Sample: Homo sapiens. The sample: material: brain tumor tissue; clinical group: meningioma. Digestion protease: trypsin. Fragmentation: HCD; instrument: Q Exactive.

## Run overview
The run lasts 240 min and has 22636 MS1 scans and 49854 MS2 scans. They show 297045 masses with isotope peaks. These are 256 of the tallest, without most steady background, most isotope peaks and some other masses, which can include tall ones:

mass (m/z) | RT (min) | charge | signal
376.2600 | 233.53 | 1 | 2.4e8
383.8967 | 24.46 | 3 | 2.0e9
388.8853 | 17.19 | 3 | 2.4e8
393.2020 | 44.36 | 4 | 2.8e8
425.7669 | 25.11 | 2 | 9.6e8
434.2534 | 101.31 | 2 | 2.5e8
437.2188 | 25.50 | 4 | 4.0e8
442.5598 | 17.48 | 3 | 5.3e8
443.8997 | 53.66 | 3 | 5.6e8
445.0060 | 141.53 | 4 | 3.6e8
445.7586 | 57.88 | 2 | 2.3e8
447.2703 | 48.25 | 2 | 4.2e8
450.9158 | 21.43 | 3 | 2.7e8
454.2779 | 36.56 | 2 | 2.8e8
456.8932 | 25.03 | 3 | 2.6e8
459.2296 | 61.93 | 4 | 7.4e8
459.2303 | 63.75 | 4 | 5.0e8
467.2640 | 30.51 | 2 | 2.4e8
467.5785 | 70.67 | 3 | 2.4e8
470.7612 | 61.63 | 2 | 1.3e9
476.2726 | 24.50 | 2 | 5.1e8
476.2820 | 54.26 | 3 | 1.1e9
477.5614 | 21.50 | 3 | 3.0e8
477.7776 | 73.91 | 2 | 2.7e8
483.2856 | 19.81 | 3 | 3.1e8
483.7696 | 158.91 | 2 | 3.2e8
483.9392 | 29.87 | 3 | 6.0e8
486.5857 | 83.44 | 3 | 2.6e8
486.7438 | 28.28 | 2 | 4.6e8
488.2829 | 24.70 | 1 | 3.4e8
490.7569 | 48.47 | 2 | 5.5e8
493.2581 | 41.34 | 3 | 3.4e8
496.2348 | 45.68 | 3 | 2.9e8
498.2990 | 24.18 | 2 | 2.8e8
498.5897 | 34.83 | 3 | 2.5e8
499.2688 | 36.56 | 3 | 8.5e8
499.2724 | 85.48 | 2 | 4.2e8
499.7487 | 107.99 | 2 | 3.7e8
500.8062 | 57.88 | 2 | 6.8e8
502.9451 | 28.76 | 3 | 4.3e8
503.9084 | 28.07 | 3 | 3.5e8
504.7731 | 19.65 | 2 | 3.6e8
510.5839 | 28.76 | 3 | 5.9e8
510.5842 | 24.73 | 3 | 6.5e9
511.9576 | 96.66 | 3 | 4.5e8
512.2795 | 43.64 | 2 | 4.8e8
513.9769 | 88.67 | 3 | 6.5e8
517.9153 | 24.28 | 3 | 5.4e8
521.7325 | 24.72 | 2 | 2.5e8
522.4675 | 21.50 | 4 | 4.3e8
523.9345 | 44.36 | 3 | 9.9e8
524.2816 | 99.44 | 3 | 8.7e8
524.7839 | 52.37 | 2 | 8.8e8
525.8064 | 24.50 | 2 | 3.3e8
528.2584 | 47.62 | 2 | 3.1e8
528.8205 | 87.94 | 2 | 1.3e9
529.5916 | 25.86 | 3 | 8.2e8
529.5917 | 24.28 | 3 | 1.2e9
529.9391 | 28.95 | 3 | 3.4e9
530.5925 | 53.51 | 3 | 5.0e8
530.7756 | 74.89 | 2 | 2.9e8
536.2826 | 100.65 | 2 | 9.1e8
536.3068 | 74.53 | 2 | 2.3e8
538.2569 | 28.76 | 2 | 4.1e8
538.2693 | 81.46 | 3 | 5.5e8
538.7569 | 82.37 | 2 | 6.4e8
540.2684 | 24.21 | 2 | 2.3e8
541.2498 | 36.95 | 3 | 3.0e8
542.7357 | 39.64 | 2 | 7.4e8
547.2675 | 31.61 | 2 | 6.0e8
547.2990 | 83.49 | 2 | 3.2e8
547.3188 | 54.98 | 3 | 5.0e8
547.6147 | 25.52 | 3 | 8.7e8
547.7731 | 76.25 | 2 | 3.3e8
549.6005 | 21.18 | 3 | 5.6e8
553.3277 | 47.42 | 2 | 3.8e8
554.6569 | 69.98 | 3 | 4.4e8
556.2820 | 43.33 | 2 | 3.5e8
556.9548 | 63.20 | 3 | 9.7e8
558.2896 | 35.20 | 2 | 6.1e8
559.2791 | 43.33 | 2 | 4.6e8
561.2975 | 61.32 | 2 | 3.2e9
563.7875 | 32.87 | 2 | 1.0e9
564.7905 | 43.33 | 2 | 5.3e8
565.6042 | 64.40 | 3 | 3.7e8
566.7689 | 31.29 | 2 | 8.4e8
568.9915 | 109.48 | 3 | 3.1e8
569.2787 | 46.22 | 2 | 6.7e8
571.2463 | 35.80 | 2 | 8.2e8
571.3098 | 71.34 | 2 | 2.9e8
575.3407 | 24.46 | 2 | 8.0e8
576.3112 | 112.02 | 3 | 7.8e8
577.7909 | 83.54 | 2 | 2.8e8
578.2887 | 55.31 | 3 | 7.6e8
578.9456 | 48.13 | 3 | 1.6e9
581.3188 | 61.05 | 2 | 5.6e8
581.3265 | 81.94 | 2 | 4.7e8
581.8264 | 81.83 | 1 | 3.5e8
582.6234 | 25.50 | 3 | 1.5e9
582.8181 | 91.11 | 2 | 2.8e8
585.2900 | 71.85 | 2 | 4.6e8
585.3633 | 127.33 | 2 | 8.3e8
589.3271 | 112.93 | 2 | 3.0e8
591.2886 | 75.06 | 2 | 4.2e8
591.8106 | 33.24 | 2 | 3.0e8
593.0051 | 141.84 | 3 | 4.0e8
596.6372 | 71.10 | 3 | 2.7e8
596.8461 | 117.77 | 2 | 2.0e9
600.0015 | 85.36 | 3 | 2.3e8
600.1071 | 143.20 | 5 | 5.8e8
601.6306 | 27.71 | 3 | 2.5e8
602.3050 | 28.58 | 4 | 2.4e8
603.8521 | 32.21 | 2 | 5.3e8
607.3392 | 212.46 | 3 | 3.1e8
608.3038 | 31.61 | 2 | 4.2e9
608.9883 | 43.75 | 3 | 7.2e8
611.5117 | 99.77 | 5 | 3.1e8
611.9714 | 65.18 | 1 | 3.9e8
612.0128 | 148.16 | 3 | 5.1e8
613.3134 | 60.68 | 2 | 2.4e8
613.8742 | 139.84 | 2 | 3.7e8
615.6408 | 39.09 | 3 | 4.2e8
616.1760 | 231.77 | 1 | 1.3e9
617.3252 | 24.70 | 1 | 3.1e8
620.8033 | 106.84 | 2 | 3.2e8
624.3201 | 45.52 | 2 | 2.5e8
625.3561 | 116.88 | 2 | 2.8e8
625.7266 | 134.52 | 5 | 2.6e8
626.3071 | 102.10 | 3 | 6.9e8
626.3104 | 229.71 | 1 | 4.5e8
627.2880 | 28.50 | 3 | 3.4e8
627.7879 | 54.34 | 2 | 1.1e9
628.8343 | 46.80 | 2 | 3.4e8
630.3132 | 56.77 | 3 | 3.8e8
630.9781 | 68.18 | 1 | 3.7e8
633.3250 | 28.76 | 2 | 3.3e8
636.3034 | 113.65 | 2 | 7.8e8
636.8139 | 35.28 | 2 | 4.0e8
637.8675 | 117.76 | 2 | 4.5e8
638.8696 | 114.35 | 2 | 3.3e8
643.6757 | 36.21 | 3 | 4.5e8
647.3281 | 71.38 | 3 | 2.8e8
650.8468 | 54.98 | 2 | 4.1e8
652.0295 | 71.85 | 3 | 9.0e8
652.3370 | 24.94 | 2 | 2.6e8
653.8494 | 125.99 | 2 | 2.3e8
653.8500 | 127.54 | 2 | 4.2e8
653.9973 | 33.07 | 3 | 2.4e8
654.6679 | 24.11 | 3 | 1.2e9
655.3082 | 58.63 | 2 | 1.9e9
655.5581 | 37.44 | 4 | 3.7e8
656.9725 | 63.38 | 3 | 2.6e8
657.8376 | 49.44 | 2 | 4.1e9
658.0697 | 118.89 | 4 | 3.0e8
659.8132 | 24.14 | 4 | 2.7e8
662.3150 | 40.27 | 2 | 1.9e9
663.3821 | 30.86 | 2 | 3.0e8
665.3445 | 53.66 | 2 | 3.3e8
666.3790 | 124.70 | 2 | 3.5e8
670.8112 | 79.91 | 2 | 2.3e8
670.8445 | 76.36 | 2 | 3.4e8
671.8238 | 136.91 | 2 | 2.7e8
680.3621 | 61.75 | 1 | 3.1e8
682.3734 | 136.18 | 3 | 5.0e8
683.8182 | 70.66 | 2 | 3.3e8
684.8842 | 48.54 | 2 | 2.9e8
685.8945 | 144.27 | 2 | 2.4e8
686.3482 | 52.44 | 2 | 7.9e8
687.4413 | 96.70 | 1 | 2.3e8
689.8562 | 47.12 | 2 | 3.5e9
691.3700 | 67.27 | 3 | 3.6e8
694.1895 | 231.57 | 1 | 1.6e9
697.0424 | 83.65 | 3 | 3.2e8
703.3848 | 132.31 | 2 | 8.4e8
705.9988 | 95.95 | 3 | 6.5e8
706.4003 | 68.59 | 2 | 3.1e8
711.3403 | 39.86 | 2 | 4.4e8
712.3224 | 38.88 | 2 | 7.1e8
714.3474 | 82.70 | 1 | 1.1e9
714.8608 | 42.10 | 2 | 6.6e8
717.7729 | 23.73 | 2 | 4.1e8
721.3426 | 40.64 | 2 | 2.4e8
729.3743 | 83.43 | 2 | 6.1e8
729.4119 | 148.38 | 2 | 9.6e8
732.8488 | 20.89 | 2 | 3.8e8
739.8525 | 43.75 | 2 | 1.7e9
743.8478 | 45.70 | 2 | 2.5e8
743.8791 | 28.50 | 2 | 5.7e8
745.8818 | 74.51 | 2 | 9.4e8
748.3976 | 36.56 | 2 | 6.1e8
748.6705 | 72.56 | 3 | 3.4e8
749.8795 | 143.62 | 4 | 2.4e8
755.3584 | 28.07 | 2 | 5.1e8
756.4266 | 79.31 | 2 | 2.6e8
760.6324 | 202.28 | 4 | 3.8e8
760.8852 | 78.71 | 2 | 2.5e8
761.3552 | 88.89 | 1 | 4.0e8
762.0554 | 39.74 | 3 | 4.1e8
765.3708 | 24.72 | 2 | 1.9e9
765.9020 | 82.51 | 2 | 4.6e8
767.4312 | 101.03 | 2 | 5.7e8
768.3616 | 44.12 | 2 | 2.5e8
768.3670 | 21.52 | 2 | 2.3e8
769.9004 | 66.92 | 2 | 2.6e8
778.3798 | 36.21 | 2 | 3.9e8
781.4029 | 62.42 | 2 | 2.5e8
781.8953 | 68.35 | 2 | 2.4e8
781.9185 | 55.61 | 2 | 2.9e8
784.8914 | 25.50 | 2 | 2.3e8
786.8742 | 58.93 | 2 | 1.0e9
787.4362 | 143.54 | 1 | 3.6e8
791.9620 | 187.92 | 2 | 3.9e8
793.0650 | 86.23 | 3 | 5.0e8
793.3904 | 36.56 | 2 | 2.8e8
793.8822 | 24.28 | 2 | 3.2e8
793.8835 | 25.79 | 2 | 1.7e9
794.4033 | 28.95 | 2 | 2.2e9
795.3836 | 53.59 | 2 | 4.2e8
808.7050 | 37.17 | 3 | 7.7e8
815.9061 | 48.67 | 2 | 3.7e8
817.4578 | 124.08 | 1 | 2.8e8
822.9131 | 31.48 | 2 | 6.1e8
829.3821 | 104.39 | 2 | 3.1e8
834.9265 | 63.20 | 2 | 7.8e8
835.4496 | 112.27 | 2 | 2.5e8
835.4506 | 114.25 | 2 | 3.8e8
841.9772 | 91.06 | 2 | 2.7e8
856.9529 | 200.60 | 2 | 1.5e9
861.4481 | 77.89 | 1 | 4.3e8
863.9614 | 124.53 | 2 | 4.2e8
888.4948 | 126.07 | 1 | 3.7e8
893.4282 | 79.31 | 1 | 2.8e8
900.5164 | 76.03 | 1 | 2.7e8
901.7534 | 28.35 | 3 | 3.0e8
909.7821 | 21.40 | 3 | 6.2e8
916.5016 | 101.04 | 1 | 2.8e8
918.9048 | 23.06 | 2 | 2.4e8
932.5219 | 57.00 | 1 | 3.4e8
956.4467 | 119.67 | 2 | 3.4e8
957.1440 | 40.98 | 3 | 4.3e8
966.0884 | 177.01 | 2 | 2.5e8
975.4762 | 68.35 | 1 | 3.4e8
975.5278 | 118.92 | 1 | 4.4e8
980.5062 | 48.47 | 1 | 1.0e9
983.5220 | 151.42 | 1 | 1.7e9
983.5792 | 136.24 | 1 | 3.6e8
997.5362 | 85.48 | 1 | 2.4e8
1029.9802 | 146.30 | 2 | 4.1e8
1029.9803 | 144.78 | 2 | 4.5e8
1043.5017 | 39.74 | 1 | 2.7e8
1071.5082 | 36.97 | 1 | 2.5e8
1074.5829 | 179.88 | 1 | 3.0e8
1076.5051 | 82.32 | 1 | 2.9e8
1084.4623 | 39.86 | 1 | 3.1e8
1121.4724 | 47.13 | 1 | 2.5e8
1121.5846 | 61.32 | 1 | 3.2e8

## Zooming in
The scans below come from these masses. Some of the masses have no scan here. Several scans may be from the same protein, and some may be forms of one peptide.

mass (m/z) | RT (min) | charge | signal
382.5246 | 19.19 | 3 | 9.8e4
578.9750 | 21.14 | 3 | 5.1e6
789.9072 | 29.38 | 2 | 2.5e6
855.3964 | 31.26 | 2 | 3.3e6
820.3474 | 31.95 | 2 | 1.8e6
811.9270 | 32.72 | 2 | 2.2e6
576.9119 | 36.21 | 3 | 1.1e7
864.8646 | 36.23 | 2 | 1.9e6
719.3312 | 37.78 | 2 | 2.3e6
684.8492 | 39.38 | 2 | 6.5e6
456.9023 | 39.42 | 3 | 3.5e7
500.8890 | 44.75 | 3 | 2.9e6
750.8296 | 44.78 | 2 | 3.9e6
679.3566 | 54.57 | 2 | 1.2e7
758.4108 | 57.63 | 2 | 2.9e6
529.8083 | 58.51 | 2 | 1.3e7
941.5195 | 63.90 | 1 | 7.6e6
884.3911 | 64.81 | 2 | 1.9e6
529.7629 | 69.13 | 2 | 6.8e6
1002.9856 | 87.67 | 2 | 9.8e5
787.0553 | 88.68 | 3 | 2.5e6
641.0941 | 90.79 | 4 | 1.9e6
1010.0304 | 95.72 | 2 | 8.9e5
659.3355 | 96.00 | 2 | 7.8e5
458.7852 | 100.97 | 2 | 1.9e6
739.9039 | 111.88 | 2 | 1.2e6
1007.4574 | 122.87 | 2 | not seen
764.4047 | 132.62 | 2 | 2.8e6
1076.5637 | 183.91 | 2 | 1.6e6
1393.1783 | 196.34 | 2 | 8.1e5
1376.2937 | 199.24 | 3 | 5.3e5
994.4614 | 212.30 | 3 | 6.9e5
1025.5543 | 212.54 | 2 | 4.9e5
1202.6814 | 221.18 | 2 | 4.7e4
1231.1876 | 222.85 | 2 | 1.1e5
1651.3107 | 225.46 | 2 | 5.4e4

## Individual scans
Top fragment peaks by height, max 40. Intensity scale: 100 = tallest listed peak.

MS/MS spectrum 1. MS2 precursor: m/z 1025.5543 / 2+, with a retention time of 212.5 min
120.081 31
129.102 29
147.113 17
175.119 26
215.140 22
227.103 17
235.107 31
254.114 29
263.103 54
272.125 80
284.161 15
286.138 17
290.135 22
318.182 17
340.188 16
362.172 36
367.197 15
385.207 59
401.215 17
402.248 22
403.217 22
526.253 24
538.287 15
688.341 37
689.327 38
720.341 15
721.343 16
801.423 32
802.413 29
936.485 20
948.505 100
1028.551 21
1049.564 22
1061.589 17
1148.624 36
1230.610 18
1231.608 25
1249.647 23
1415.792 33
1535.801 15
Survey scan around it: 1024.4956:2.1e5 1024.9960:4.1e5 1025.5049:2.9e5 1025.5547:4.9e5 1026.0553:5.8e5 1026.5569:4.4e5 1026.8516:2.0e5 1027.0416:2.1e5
Hits:
1. TSTILGDITSIPELADYIK - 0.99
Fragment ions: 129.102 y1-H2O | 147.113 y1 | 215.140 int TI | 227.103 int PE | 272.125 b3-H2O | 286.138 int LGD | 290.135 b3 | 340.188 int IPE | 385.207 b4-H2O | 403.217 b4 | 526.253 int PELAD | 538.287 y4 | 948.505 y8 | 1061.589 y9 | 1148.624 y10

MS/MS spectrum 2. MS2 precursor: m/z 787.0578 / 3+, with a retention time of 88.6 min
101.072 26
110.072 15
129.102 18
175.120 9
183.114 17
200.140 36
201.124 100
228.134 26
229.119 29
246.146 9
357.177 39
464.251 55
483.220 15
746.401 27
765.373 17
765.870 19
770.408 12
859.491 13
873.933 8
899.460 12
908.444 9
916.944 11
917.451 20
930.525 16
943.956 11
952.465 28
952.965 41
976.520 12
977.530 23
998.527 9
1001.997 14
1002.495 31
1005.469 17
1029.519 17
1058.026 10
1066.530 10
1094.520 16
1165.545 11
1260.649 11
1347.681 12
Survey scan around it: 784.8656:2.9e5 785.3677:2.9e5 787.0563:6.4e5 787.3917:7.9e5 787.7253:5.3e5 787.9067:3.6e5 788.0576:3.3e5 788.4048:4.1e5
Hits:
1. DIQVASNEILRDPC(cam)FHPGYK - 0.90
Fragment ions: 101.072 immonium Q | 110.072 immonium H | 129.102 y1-H2O | 200.140 int QV-CO | 201.124 a2 | 228.134 int QV | 229.119 b2 | 357.177 b3 | 464.251 y4 | 908.444 y15-NH3(2+) | 916.944 y15(2+) | 917.451 y15(2+)+i | 943.956 y16-NH3(2+) | 952.465 y16(2+) | 952.965 y16(2+)+i | 1001.997 y17(2+) | 1002.495 y17(2+)+i | 1005.469 y8 | 1066.530 b10-NH3

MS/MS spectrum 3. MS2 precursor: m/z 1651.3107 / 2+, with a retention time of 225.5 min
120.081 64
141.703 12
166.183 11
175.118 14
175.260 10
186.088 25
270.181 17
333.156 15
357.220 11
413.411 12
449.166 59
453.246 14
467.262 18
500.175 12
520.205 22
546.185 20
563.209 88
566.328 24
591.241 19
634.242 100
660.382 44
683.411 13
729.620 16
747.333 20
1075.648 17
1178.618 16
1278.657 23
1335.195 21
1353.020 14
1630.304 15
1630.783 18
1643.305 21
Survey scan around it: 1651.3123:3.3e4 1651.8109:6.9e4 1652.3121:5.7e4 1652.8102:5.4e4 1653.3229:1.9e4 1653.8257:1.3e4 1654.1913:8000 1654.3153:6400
Hits:
1. (carb)-AAFDDAIAELDTLSEESYKDSTLIMQLLR - 0.40
Fragment ions: 120.081 immonium F | 175.118 y1 | 186.088 b2 | 333.156 b3 | 449.166 int AFDD | 563.209 b5 | 634.242 b6 | 660.382 y5 | 747.333 b7

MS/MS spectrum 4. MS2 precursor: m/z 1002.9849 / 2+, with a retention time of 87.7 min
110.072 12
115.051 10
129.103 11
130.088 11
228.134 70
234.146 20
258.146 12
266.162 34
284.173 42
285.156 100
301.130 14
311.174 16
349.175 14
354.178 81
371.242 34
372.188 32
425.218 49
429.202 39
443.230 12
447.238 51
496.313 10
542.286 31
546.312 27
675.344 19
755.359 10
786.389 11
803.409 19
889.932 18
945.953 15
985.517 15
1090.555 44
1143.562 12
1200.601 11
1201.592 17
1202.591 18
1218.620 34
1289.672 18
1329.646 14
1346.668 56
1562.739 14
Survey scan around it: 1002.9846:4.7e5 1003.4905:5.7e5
Hits:
1. (carb)-AIGSASEGAQSSLQEVYHK - 0.90
Fragment ions: 110.072 immonium H | 115.051 b1 | 129.103 y1-H2O | 130.088 y1-NH3 | 228.134 b2 | 258.146 int IGS | 266.162 y2-H2O | 284.173 y2 | 285.156 b3 | 301.130 int YH | 354.178 b4-H2O | 372.188 b4 | 425.218 b5-H2O | 443.230 b5 | 447.238 y3 | 546.312 y4 | 675.344 y5 | 786.389 y6-NH3 | 803.409 y6 | 945.953 y18(2+) | 985.517 y8-H2O | 1090.555 y9 | 1200.601 y10-H2O | 1201.592 y10-NH3 | 1202.591 y10-NH3+i | 1218.620 y10 | 1289.672 y11 | 1329.646 y12-NH3 | 1346.668 y12 | 1562.739 y14

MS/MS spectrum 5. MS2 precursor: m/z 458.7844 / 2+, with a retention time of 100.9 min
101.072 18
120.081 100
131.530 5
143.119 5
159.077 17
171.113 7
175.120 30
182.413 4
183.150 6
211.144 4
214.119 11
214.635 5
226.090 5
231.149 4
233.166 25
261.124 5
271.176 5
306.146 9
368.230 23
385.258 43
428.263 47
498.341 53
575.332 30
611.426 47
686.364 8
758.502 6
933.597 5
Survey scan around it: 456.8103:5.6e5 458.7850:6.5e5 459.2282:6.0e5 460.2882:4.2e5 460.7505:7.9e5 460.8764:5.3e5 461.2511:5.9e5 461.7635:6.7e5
Hits:
1. TGFILPIR - 0.99
Fragment ions: 120.081 immonium F | 159.077 b2 | 175.120 y1 | 183.150 int LP-CO | 211.144 int LP | 271.176 y2-NH3 | 306.146 b3 | 368.230 y3-NH3 | 385.258 y3 | 498.341 y4 | 611.426 y5 | 758.502 y6

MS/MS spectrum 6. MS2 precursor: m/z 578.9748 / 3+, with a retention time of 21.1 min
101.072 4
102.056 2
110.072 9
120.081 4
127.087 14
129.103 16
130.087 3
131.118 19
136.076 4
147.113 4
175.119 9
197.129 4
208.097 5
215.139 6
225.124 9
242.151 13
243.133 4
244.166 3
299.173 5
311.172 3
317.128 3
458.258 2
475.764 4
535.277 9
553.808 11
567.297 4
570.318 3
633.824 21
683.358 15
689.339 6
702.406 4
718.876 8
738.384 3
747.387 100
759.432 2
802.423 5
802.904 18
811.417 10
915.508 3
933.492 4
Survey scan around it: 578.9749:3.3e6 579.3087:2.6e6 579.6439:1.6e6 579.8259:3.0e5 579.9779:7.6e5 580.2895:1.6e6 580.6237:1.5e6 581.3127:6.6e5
Hits:
1. LQGAVC(cam)GVSSGPPPPRR - 0.99
Fragment ions: 101.072 immonium Q | 175.119 y1 | 225.124 b2-NH3 | 242.151 b2 | 299.173 b3 | 317.128 int VC(cam)G | 475.764 y9(2+) | 553.808 y11(2+) | 633.824 y12(2+) | 683.358 y13(2+) | 702.406 y6-NH3 | 718.876 y14(2+) | 738.384 y15-H2O(2+) | 747.387 y15(2+) | 759.432 y7-NH3 | 802.904 y16-NH3(2+) | 811.417 y16(2+) | 933.492 y9-NH3

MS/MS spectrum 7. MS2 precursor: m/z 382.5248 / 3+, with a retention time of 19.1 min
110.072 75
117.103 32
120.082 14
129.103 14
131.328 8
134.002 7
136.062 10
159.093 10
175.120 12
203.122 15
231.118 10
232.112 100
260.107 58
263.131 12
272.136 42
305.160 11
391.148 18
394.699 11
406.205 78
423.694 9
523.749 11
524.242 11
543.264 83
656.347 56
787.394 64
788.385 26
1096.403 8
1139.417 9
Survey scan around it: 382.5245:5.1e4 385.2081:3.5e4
Hits:
1. VC(cam)VMIHSGSR - 0.99
Fragment ions: 110.072 immonium H | 175.120 y1 | 203.122 int VM-CO | 231.118 int VM | 232.112 a2 | 260.107 b2 | 263.131 y5-H2O(2+) | 272.136 y5(2+) | 391.148 int C(cam)VM | 406.205 y4 | 523.749 y9(2+) | 543.264 y5 | 656.347 y6 | 787.394 y7

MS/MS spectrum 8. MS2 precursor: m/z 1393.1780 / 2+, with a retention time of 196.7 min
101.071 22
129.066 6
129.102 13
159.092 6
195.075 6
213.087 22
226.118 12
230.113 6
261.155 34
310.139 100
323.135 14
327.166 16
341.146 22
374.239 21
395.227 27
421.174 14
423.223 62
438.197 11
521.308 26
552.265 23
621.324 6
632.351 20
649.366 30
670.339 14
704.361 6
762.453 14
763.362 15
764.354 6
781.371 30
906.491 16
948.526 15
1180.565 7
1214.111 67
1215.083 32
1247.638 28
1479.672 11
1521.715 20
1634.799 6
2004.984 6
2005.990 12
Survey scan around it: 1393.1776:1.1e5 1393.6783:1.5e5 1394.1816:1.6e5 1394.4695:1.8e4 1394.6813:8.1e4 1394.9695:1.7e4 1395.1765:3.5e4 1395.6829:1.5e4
Hits:
1. ETQPPDLPTTALGGC(cam)PSDWIQFLNK - 0.90
Fragment ions: 101.071 immonium Q | 129.102 y1-H2O | 159.092 immonium W | 213.087 b2-H2O | 226.118 int QP | 230.113 int TQ | 261.155 y2 | 310.139 int PPD | 327.166 int TQP | 341.146 b3-H2O | 374.239 y3 | 423.223 int PPDL | 438.197 b4-H2O | 521.308 y4 | 621.324 int PPDLPT | 649.366 y5 | 762.453 y6 | 763.362 b7-H2O | 764.354 b7-NH3 | 781.371 b7 | 948.526 y7 | 1214.111 y22(2+) | 1247.638 y10 | 1521.715 y13 | 1634.799 y14 | 2004.984 y18 | 2005.990 y18+i

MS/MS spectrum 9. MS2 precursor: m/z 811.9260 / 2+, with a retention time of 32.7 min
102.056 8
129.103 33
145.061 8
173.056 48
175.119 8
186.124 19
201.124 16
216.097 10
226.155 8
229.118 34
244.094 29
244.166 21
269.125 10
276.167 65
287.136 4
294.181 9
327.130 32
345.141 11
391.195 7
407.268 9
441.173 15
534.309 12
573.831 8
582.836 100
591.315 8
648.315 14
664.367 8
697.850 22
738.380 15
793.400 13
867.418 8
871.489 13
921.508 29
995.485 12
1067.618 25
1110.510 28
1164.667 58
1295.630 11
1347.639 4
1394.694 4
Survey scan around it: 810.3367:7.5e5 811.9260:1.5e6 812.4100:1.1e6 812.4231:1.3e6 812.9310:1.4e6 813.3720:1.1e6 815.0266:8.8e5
Hits:
1. (carb)-EATNPPVIQEEKPK - 0.90
Fragment ions: 102.056 immonium E | 129.103 y1-H2O | 145.061 a1 | 173.056 b1 | 216.097 a2 | 226.155 y2-H2O | 244.094 b2 | 244.166 y2 | 269.125 int ATN-H2O | 287.136 int ATN | 294.181 int PPV | 327.130 b3-H2O | 345.141 b3 | 407.268 int PPVI | 441.173 b4-H2O | 534.309 y9(2+) | 573.831 y10-H2O(2+) | 582.836 y10(2+) | 664.367 int PPVIQE | 871.489 y7 | 1067.618 y9 | 1164.667 y10

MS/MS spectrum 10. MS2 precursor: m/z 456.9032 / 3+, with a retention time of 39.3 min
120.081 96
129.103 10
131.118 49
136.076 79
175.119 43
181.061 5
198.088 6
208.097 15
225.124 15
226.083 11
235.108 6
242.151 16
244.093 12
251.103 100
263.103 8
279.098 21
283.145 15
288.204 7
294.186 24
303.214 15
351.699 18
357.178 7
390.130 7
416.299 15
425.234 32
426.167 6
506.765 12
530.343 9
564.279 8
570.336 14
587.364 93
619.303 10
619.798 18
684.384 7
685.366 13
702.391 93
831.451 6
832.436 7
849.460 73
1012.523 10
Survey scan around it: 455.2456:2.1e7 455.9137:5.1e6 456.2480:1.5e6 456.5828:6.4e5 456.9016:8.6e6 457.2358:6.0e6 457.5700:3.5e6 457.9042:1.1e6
Hits:
1. LQDYFDGNLKR - 0.99
Fragment ions: 120.081 immonium F | 136.076 immonium Y | 175.119 y1 | 225.124 b2-NH3 | 235.108 int FD-CO | 242.151 b2 | 244.093 int QD | 251.103 int DY-CO | 263.103 int FD | 279.098 int DY | 294.186 y5(2+) | 303.214 y2 | 351.699 y6(2+) | 357.178 b3 | 416.299 y3 | 425.234 y7(2+) | 426.167 int DYF | 506.765 y8(2+) | 530.343 y4 | 564.279 y9(2+) | 570.336 y5-NH3 | 587.364 y5 | 619.303 y10-H2O(2+) | 619.798 y10-NH3(2+) | 684.384 y6-H2O | 685.366 y6-NH3 | 702.391 y6 | 831.451 y7-H2O | 832.436 y7-NH3 | 849.460 y7 | 1012.523 y8

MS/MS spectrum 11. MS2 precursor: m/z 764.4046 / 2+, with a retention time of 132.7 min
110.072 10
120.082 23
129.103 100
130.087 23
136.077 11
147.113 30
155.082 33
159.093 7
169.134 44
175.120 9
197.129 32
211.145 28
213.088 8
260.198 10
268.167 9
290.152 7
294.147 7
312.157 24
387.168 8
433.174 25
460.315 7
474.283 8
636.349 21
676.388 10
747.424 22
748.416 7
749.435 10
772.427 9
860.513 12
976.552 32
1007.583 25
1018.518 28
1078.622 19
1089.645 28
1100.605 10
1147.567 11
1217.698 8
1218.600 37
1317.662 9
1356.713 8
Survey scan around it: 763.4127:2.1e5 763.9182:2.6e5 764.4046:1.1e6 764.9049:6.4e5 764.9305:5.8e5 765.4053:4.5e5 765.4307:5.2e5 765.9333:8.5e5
Hits:
1. IPVAEGMNEIWLR - 0.99
Fragment ions: 159.093 immonium W | 175.120 y1 | 211.145 b2 | 474.283 y3 | 1018.518 y8 | 1147.567 y9 | 1218.600 y10 | 1317.662 y11

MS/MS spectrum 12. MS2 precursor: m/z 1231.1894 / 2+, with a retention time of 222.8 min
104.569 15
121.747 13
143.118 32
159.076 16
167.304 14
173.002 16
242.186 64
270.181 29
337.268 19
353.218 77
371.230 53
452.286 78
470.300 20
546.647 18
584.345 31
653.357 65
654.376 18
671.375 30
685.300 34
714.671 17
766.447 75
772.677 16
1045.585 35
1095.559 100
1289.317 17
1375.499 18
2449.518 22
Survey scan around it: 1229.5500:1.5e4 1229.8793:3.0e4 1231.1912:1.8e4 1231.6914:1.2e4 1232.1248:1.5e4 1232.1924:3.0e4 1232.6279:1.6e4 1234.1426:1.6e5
Hits:
1. (cam)-IVTVNSILGIISVPLSIGYC(cam)ASK - 0.40
Fragment ions: 143.118 a1 | 159.076 int AS | 242.186 a2 | 270.181 b2 | 353.218 b3-H2O | 371.230 b3 | 452.286 b4-H2O | 470.300 b4 | 584.345 b5 | 653.357 b6-H2O | 671.375 b6 | 685.300 y6 | 766.447 b7-H2O | 1095.559 y10

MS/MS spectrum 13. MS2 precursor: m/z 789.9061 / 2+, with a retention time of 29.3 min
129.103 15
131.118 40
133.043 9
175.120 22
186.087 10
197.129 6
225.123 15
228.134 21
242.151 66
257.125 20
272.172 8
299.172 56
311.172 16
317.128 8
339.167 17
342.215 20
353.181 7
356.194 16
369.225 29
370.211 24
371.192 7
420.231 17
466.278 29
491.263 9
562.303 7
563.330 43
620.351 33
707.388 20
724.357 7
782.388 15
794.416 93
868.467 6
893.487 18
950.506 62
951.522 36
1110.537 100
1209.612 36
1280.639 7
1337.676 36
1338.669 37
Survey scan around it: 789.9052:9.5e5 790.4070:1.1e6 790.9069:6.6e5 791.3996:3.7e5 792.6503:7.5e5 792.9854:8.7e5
Relative to scan 6, this peptide measures about 156.10 Da lighter. Recurring here: scan 6's b2, b3 and y1.
Hits:
1. LQGAVC(cam)GVSSGPPPPR - 0.99
Fragment ions: 133.043 immonium C(cam) | 175.120 y1 | 186.087 int QG | 225.123 b2-NH3 | 228.134 int GAV | 242.151 b2 | 257.125 int QGA | 272.172 y2 | 299.172 b3 | 317.128 int VC(cam)G | 339.167 int SGPP | 342.215 a4 | 353.181 b4-NH3 | 356.194 int QGAV | 369.225 y3 | 370.211 b4 | 466.278 y4 | 563.330 y5 | 620.351 y6 | 707.388 y7 | 724.357 y15-H2O(2+) | 794.416 y8 | 893.487 y9 | 950.506 y10 | 1110.537 y11 | 1209.612 y12 | 1280.639 y13 | 1337.676 y14 | 1338.669 y14+i

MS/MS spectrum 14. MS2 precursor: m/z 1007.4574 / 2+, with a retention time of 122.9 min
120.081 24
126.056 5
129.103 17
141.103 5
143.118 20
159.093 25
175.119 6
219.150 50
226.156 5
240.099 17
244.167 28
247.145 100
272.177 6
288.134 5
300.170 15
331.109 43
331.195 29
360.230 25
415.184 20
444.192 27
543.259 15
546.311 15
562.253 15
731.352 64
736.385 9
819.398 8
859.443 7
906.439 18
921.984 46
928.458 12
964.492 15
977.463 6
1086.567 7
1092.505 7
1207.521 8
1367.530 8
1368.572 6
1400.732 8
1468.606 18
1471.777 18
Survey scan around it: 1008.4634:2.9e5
Hits:
1. VFIWTC(cam)DDASSNTWSPK - 0.99
Fragment ions: 120.081 immonium F | 129.103 y1-H2O | 159.093 immonium W | 219.150 a2 | 226.156 y2-H2O | 244.167 y2 | 247.145 b2 | 272.177 int IW-CO | 288.134 int WT | 300.170 int IW | 331.195 y3 | 360.230 b3 | 546.311 b4 | 819.398 y7 | 906.439 y8 | 977.463 y9 | 1092.505 y10 | 1207.521 y11 | 1367.530 y12 | 1468.606 y13

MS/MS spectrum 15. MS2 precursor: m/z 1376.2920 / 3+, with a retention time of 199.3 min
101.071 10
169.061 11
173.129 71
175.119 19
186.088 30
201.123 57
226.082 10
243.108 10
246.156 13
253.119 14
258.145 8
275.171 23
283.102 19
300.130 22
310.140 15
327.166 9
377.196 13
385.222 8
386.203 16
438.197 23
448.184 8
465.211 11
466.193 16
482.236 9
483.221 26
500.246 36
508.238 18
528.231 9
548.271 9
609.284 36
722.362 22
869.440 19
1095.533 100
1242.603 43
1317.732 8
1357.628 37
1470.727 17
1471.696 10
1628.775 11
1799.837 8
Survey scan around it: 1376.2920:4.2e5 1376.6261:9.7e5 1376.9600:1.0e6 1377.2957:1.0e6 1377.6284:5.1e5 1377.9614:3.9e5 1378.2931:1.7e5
Hits: unknown

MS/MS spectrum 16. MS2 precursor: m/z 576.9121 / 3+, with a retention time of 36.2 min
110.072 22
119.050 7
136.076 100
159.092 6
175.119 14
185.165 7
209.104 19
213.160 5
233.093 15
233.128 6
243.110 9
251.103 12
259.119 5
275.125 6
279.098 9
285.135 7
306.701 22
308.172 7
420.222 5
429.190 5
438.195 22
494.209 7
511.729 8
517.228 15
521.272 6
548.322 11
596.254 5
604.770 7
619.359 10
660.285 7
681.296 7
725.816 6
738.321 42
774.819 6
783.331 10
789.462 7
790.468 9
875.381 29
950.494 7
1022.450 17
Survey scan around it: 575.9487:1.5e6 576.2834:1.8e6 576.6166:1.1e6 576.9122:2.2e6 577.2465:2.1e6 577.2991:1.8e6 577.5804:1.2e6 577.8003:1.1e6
Hits:
1. YDNQWFHGC(cam)TSTGR - 0.99
Fragment ions: 110.072 immonium H | 136.076 immonium Y | 159.092 immonium W | 175.119 y1 | 243.110 int NQ | 251.103 a2 | 279.098 b2 | 285.135 int FH | 420.222 y4 | 429.190 y8-H2O(2+) | 438.195 y8(2+) | 511.729 y9(2+) | 521.272 y5 | 596.254 y10-NH3(2+) | 604.770 y10(2+) | 660.285 y11-NH3(2+) | 681.296 y6 | 725.816 y12(2+) | 738.321 y7 | 774.819 y13-NH3(2+) | 783.331 y13(2+) | 875.381 y8 | 1022.450 y9
Probably co-isolated: HHNQPYC(cam)GIAPYIR (3+), giving 275.125 b2 | 517.228 b4 | 548.322 y4 | 619.359 y5 | 789.462 y7

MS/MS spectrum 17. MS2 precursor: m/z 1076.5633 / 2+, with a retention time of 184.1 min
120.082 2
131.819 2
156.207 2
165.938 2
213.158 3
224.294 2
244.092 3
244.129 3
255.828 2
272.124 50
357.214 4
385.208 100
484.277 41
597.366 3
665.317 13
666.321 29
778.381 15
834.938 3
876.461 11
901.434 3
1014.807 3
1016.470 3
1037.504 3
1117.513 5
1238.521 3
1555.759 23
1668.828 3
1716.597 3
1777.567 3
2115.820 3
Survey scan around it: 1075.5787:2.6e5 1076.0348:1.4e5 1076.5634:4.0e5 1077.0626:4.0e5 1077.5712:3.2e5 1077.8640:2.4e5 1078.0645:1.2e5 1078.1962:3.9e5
Hits:
1. (carb)-DILVLPLDLTDTGSHEAATK - 0.35
Fragment ions: 213.158 int LV | 244.129 a2 | 272.124 b2 | 357.214 a3 | 385.208 b3 | 484.277 b4 | 597.366 b5 | 778.381 y15(2+) | 834.938 y16(2+) | 901.434 y9 | 1016.470 y10 | 1117.513 y11 | 1555.759 y15 | 1668.828 y16

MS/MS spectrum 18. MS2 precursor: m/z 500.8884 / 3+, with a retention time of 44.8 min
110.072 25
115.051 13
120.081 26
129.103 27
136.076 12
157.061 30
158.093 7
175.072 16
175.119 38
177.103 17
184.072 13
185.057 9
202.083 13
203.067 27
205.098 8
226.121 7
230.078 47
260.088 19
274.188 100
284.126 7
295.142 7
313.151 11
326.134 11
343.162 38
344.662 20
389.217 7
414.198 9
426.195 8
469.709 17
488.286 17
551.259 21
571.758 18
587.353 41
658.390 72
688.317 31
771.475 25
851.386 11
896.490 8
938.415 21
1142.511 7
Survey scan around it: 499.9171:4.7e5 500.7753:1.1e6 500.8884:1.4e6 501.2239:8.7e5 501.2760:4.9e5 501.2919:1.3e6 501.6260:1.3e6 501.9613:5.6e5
Hits:
1. SDGVGFSYHNFDR - 0.99
Fragment ions: 110.072 immonium H | 120.081 immonium F | 136.076 immonium Y | 158.093 y1-NH3 | 175.072 a2 | 175.119 y1 | 185.057 b2-H2O | 203.067 b2 | 260.088 b3 | 344.662 y5(2+) | 426.195 y6(2+) | 469.709 y7(2+) | 551.259 y4 | 571.758 y9(2+) | 688.317 y5 | 851.386 y6 | 938.415 y7 | 1142.511 y9

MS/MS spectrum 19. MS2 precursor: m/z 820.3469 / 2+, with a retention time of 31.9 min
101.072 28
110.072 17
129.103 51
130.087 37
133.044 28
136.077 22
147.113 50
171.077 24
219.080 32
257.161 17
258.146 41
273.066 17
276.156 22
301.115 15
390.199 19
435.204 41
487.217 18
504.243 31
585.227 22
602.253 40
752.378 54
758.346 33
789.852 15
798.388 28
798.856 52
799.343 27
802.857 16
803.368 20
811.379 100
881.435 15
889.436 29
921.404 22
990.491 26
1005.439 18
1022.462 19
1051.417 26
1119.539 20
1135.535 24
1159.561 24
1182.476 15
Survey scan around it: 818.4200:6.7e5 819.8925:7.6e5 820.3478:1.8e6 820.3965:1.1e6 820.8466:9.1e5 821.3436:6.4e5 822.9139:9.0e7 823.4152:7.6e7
Hits:
1. (carb)-SC(cam)TEETHGFIC(cam)QK - 0.90
Fragment ions: 101.072 immonium Q | 110.072 immonium H | 129.103 y1-H2O | 130.087 y1-NH3 | 133.044 immonium C(cam) | 147.113 y1 | 257.161 y2-H2O | 258.146 y2-NH3 | 273.066 b2-H2O | 435.204 y3 | 752.378 y6 | 889.436 y7 | 990.491 y8 | 1119.539 y9

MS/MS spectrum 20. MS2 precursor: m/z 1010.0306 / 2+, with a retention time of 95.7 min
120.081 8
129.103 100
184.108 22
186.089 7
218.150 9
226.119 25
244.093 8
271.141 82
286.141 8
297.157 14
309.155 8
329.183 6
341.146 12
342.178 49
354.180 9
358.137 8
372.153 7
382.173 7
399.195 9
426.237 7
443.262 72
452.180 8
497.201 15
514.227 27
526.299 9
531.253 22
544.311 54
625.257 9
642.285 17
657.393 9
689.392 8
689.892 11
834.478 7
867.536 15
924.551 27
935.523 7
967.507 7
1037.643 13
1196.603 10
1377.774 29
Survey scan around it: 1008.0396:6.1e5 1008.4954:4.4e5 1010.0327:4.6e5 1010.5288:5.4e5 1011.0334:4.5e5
Hits:
1. (cam)-VNAGDQPGADLGPLITPQAK - 0.70
Fragment ions: 129.103 a1 | 186.089 int NA | 218.150 y2 | 226.119 int QP | 244.093 int DQ | 271.141 b2 | 286.141 int DLG | 297.157 int PQA | 329.183 y3-NH3 | 341.146 int DQP | 342.178 b3 | 354.180 int QPGA | 358.137 int NAGD | 372.153 int AGDQ | 382.173 b4-NH3 | 399.195 b4 | 426.237 y4-NH3 | 443.262 y4 | 497.201 b5-NH3 | 514.227 b5 | 526.299 y5-H2O | 544.311 y5 | 625.257 b6-NH3 | 642.285 b6 | 657.393 y6 | 689.392 y14(2+) | 689.892 y14(2+)+i | 867.536 y8 | 924.551 y9 | 1037.643 y10 | 1377.774 y14

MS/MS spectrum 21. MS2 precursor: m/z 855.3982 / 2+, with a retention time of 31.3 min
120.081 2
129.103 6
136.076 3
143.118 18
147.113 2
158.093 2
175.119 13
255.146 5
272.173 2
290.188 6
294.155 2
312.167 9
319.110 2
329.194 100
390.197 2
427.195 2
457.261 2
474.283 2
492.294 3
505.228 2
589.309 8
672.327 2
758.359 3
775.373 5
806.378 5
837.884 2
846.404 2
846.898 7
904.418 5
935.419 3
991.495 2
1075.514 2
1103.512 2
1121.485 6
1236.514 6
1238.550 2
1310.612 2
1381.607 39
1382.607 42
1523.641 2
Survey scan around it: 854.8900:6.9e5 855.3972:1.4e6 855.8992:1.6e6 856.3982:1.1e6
Hits:
1. (cam)-IFRDGEEAGAYDGPR - 0.70
Fragment ions: 120.081 immonium F | 136.076 immonium Y | 143.118 a1 | 158.093 y1-NH3 | 175.119 y1 | 255.146 y2-NH3 | 272.173 y2 | 290.188 a2 | 312.167 y3-NH3 | 329.194 y3 | 427.195 y4-NH3 | 457.261 b3-NH3 | 474.283 b3 | 589.309 b4 | 775.373 b6 | 806.378 y8 | 904.418 b7 | 935.419 y9 | 1075.514 a10 | 1103.512 b10 | 1121.485 y11 | 1236.514 y12 | 1381.607 b12 | 1382.607 b12+i

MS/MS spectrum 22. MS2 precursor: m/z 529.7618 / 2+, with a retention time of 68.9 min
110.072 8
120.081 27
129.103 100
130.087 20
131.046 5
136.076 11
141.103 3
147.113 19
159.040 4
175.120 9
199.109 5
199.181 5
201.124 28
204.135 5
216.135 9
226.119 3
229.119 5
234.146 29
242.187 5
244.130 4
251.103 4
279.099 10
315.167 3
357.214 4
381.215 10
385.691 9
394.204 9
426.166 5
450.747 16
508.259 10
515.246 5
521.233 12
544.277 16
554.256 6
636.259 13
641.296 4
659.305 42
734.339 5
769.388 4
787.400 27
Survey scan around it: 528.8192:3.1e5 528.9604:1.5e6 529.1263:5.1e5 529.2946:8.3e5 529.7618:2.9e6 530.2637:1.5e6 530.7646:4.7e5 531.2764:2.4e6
Hits:
1. (carb)-DLKDYFSK - 0.90
Fragment ions: 120.081 immonium F | 129.103 y1-H2O | 130.087 y1-NH3 | 131.046 a1 | 136.076 immonium Y | 147.113 y1 | 159.040 b1 | 216.135 y2-H2O | 234.146 y2 | 242.187 int LK | 244.130 a2 | 251.103 int DY-CO | 279.099 int DY | 357.214 int LKD | 381.215 y3 | 385.691 y6-NH3(2+) | 394.204 y6(2+) | 426.166 int DYF | 450.747 y7(2+) | 515.246 b4 | 544.277 y4 | 641.296 y5-H2O | 659.305 y5 | 769.388 y6-H2O | 787.400 y6

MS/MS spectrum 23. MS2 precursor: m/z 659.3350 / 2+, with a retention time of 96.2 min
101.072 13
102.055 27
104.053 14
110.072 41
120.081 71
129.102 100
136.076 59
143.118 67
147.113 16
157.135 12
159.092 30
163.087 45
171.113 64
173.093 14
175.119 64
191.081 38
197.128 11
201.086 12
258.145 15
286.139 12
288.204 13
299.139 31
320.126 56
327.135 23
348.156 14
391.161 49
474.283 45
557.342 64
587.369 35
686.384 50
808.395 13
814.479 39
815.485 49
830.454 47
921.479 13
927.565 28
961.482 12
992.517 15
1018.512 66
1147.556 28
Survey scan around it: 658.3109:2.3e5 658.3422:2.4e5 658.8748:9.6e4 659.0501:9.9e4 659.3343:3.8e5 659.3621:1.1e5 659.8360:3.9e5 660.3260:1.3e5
Relative to scan 11, this peptide measures about 210.14 Da lighter. Shared peaks include that scan's y1, y3, y8 and y9.
Hits:
1. VAEGMNEIWLR - 0.99
Fragment ions: 102.055 immonium E | 104.053 immonium M | 143.118 a2 | 159.092 immonium W | 171.113 b2 | 175.119 y1 | 288.204 y2 | 474.283 y3 | 587.369 y4 | 830.454 y6 | 961.482 y7 | 1018.512 y8 | 1147.556 y9

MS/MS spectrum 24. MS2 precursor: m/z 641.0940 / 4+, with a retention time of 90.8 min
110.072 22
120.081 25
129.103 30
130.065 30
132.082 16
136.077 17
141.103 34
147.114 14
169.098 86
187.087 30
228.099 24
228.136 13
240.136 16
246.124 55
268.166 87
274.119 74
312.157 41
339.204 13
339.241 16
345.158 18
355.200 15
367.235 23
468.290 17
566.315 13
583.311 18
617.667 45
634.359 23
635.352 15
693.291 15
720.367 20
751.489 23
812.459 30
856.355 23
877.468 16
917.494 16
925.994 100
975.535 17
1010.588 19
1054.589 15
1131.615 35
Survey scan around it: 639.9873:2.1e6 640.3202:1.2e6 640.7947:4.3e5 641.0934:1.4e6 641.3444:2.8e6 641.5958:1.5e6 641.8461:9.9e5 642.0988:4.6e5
Hits:
1. SWAPAVVPGSLIDHPSGQKPNYIK - 0.90
Fragment ions: 110.072 immonium H | 129.103 y1-H2O | 136.077 immonium Y | 141.103 int AP-CO | 147.114 y1 | 169.098 int AP | 240.136 int APA | 246.124 a2 | 268.166 int PAV | 274.119 b2 | 339.204 int APAV | 345.158 b3 | 355.200 int PGSL | 367.235 int PAVV | 566.315 y10(2+) | 583.311 int PGSLID | 617.667 y17(3+) | 634.359 y5 | 877.468 y16(2+) | 917.494 y17-NH3(2+) | 925.994 y17(2+) | 975.535 y18(2+) | 1131.615 y10

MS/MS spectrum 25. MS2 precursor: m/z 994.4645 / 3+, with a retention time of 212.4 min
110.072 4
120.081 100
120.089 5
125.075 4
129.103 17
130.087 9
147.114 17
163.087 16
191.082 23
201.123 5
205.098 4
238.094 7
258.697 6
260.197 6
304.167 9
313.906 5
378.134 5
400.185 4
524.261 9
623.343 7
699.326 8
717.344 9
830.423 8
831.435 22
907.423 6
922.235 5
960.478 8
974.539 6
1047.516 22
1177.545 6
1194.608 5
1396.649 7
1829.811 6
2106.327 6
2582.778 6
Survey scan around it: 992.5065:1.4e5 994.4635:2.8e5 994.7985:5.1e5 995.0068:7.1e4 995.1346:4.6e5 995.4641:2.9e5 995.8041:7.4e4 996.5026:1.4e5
Hits:
1. (carb)-FISDKDASIVGFFDDSFSEAHSEFLK - 0.40
Fragment ions: 110.072 immonium H | 120.081 immonium F | 129.103 y1-H2O | 130.087 y1-NH3 | 147.114 y1 | 163.087 a1 | 191.082 b1 | 201.123 int IS | 205.098 int GF | 260.197 y2 | 304.167 b2 | 524.261 y9(2+) | 623.343 y5 | 831.435 y7 | 907.423 b8 | 960.478 y8 | 1047.516 y9 | 1177.545 y10-NH3 | 1396.649 y12

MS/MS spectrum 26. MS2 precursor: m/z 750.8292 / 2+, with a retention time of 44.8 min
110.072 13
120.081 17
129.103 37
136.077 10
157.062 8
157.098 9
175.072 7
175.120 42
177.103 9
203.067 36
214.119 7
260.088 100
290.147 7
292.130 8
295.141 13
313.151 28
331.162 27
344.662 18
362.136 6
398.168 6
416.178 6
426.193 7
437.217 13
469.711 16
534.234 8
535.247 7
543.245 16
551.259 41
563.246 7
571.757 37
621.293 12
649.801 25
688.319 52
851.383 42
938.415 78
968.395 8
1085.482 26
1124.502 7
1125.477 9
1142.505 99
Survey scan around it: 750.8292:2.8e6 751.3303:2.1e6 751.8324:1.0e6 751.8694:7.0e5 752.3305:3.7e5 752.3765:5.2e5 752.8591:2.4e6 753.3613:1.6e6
The same neutral mass as scan 18, in a different charge state and at about the same time. Recurring here: that scan's y4, y5, y6, y6(2+), y7, y7(2+), y9 and y9(2+).
Hits:
1. SDGVGFSYHNFDR - 0.99
Fragment ions: 110.072 immonium H | 120.081 immonium F | 129.103 int GV-CO | 136.077 immonium Y | 157.098 int GV | 175.072 a2 | 175.120 y1 | 203.067 b2 | 214.119 int GVG | 260.088 b3 | 290.147 y2 | 292.130 int GFS | 398.168 b5-H2O | 416.178 b5 | 426.193 y6(2+) | 437.217 y3 | 469.711 y7(2+) | 534.234 y4-NH3 | 543.245 y8(2+) | 551.259 y4 | 563.246 b6 | 571.757 y9(2+) | 621.293 y10(2+) | 649.801 y11(2+) | 688.319 y5 | 851.383 y6 | 938.415 y7 | 1085.482 y8 | 1124.502 y9-H2O | 1125.477 y9-NH3 | 1142.505 y9

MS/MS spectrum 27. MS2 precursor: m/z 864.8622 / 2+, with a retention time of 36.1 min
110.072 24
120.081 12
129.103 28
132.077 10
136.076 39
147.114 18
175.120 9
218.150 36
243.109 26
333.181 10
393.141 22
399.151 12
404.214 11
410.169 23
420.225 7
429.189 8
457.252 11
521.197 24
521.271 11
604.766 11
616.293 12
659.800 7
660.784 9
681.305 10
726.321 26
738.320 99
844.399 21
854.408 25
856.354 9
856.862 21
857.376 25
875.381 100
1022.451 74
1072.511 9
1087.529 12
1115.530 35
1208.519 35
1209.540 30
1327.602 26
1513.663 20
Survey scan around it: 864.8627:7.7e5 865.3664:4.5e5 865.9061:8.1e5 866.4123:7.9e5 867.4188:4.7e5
Same neutral mass as scan 16, at another charge and at about the same time. Shared peaks include that scan's y1, y4, y5, y6, y7, y8, y9 and y10(2+).
Hits:
1. YDNQWFHGC(cam)TSTGR - 0.99
Fragment ions: 110.072 immonium H | 120.081 immonium F | 136.076 immonium Y | 175.120 y1 | 243.109 int NQ | 393.141 b3 | 420.225 y4 | 429.189 y8-H2O(2+) | 521.197 b4 | 521.271 y5 | 604.766 y10(2+) | 659.800 y11-H2O(2+) | 681.305 y6 | 738.320 y7 | 856.354 precursor-NH3(2+) | 857.376 y8-H2O | 875.381 y8 | 1022.451 y9 | 1208.519 y10

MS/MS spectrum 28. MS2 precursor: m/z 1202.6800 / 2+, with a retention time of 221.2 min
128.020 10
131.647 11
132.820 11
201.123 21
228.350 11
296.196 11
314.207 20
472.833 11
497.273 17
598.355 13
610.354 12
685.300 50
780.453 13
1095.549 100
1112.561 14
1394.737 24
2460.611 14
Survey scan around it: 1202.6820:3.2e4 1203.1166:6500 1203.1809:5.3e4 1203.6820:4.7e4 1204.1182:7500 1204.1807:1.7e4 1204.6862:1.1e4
Hits:
1. IVTVNSILGIISVPLSIGYC(cam)ASK - 0.60
Fragment ions: 201.123 int VT | 296.196 b3-H2O | 314.207 b3 | 685.300 y6 | 1095.549 y10 | 1394.737 y13

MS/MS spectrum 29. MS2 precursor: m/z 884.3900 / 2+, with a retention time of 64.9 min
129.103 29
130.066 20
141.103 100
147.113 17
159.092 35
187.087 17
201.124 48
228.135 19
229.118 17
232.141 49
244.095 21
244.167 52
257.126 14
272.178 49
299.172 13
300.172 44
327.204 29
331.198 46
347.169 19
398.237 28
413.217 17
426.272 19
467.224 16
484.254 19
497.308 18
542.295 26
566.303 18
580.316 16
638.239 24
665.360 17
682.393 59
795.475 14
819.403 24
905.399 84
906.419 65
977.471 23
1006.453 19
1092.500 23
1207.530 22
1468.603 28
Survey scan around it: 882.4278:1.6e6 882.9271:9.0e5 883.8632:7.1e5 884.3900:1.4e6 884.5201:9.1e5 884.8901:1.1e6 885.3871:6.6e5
Relative to scan 14, this peptide measures about 246.13 Da lighter. Recurring here: that scan's y2, y3, y7, y9, y10, y11 and y13. Shifted by that mass: that scan's b4 to 300.172 (b2 here).
Hits:
1. IWTC(cam)DDASSNTWSPK - 0.99
Fragment ions: 129.103 y1-H2O | 147.113 y1 | 159.092 immonium W | 244.167 y2 | 272.178 a2 | 300.172 b2 | 331.198 y3 | 819.403 y7 | 977.471 y9 | 1092.500 y10 | 1207.530 y11 | 1468.603 y13

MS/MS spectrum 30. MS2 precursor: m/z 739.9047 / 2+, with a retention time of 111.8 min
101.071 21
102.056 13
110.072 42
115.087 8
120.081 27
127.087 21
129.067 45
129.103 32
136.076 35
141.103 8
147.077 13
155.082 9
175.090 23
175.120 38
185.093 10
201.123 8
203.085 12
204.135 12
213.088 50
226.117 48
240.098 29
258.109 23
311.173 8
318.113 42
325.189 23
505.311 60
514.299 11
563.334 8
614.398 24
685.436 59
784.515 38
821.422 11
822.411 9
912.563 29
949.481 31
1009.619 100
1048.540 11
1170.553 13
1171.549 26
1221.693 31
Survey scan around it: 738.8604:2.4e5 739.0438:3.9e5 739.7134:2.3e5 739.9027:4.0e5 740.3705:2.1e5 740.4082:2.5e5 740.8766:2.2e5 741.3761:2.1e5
Hits:
1. EQPDPGAVAAAAILR - 0.99
Fragment ions: 101.071 immonium Q | 102.056 a1 | 127.087 int PG-CO | 129.067 int GA | 155.082 int PG | 175.120 y1 | 185.093 int PD-CO | 213.088 int PD | 226.117 int QP | 240.098 b2-H2O | 258.109 b2 | 325.189 int PGAV | 505.311 y11(2+) | 614.398 y6 | 685.436 y7 | 784.515 y8 | 912.563 y10 | 1009.619 y11 | 1221.693 y13

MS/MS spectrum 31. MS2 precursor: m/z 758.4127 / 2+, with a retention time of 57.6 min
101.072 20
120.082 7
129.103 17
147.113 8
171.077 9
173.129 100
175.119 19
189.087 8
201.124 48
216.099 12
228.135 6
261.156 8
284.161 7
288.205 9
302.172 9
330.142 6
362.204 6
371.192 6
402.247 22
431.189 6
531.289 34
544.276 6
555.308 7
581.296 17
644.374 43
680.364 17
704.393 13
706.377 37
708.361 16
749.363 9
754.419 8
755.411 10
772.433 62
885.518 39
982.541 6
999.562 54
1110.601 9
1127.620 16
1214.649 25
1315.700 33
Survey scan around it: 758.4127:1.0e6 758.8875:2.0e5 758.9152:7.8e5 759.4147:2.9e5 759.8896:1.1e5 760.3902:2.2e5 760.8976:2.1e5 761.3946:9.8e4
Hits:
1. TVTSQNLQLENLR - 0.99
Fragment ions: 101.072 immonium Q | 171.077 int TS-H2O | 173.129 a2 | 175.119 y1 | 189.087 int TS | 201.124 b2 | 216.099 int SQ | 228.135 int NL | 284.161 b3-H2O | 288.205 y2 | 302.172 b3 | 330.142 int SQN | 371.192 b4-H2O | 402.247 y3 | 431.189 int TSQN | 531.289 y4 | 555.308 y9-H2O(2+) | 644.374 y5 | 754.419 y6-H2O | 755.411 y6-NH3 | 772.433 y6 | 885.518 y7 | 982.541 y8-NH3 | 999.562 y8 | 1110.601 y9-NH3 | 1127.620 y9 | 1214.649 y10 | 1315.700 y11

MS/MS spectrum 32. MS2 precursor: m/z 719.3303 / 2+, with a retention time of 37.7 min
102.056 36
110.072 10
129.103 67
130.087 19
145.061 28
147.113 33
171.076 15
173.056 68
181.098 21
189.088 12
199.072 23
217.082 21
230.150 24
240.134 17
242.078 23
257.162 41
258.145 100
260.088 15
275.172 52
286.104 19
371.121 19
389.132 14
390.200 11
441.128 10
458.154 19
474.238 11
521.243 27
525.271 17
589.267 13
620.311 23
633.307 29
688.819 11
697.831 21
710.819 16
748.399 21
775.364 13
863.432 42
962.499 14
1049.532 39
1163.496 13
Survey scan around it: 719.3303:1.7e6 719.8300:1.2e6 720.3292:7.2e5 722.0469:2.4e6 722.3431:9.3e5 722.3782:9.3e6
Hits:
1. (carb)-ESESVDKVMDQK - 0.90
Fragment ions: 102.056 immonium E | 129.103 y1-H2O | 130.087 y1-NH3 | 145.061 a1 | 147.113 y1 | 173.056 b1 | 189.088 int SE-CO | 199.072 int SE-H2O | 217.082 int SE | 242.078 b2-H2O | 257.162 y2-H2O | 258.145 y2-NH3 | 260.088 b2 | 275.172 y2 | 371.121 b3-H2O | 389.132 b3 | 390.200 y3 | 458.154 b4-H2O | 474.238 int DKVM | 521.243 y4 | 525.271 y9(2+) | 620.311 y5 | 633.307 y11(2+) | 710.819 precursor-NH3(2+) | 748.399 y6 | 863.432 y7 | 962.499 y8 | 1049.532 y9 | 1163.496 b10

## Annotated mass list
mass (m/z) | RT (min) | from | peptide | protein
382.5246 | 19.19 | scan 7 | VC(cam)VMIHSGSR | RTCB
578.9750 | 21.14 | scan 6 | LQGAVC(cam)GVSSGPPPPRR | MRC2
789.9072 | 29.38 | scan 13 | LQGAVC(cam)GVSSGPPPPR | MRC2
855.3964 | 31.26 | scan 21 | (cam)-IFRDGEEAGAYDGPR (uncertain) | PDIA3, if the peptide is right
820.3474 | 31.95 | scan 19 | (carb)-SC(cam)TEETHGFIC(cam)QK | MRC2
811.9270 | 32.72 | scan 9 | (carb)-EATNPPVIQEEKPK | PDIA3
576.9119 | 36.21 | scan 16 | YDNQWFHGC(cam)TSTGR | MRC2
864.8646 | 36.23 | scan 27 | YDNQWFHGC(cam)TSTGR | MRC2
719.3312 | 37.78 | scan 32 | (carb)-ESESVDKVMDQK | HNRNPD
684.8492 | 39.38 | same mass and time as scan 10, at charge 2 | LQDYFDGNLKR | PDIA3
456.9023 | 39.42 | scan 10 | LQDYFDGNLKR | PDIA3
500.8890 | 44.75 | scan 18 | SDGVGFSYHNFDR | MRC2
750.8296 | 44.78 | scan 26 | SDGVGFSYHNFDR | MRC2
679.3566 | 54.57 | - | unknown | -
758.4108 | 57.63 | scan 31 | TVTSQNLQLENLR | CD74 (or a close relative)
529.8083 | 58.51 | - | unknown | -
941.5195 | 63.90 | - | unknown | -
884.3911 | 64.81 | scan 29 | IWTC(cam)DDASSNTWSPK | SEC13
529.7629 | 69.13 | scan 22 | (carb)-DLKDYFSK | HNRNPD
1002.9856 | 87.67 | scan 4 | (carb)-AIGSASEGAQSSLQEVYHK | PSMA5
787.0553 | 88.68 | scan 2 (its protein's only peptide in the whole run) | DIQVASNEILRDPC(cam)FHPGYK | ENTPD1 (rests on one peptide)
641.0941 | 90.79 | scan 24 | SWAPAVVPGSLIDHPSGQKPNYIK | SEC13
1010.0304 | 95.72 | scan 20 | (cam)-VNAGDQPGADLGPLITPQAK (uncertain) | ALDH6A1, if the peptide is right
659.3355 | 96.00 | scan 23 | VAEGMNEIWLR | FERMT2
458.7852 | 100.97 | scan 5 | TGFILPIR | MTHFD1
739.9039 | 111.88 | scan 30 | EQPDPGAVAAAAILR | TKFC
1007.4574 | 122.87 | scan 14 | VFIWTC(cam)DDASSNTWSPK | SEC13
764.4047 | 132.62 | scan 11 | IPVAEGMNEIWLR | FERMT2
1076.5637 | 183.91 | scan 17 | (carb)-DILVLPLDLTDTGSHEAATK (only a guess) | DHRS7, if the peptide is right
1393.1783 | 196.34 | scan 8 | ETQPPDLPTTALGGC(cam)PSDWIQFLNK | MRC2
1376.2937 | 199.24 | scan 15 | unknown | -
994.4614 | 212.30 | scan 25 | (carb)-FISDKDASIVGFFDDSFSEAHSEFLK (only a guess) | PDIA3, if the peptide is right
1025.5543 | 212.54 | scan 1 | TSTILGDITSIPELADYIK | FERMT2
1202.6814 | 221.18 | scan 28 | IVTVNSILGIISVPLSIGYC(cam)ASK (uncertain) | DHRS7, if the peptide is right
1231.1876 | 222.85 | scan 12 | (cam)-IVTVNSILGIISVPLSIGYC(cam)ASK (only a guess) | DHRS7, if the peptide is right
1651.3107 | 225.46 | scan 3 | (carb)-AAFDDAIAELDTLSEESYKDSTLIMQLLR (only a guess) | YWHAE, if the peptide is right

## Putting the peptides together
- Scans 1, 11 and 23: 3 peptides of Fermitin family homolog 2 (FERMT2, Q96AC1). These scans cover residues 362-380 and 445-457 of its 680 residues.
- Scans 6, 8, 13, 16, 18, 19, 26 and 27: 6 peptides of C-type mannose receptor 2 (MRC2, Q9UBG0). These scans cover residues 193-206, 762-774, 958-982, 1097-1109 and 1238-1254 of its 1479 residues.
- Scans 9 and 10: 2 peptides of Protein disulfide-isomerase A3 (PDIA3, P30101). These scans cover residues 353-363 and 483-496 of its 505 residues. Scans 21 and 25 may belong here too.
- Scans 14, 24 and 29: 3 peptides of Protein SEC13 homolog (SEC13, P55735). These scans cover residues 157-180 and 240-256 of its 322 residues.
- Scans 22 and 32: 2 peptides of Heterogeneous nuclear ribonucleoprotein D0 (HNRNPD, Q14103). These scans cover residues 112-119 and 147-158 of its 355 residues.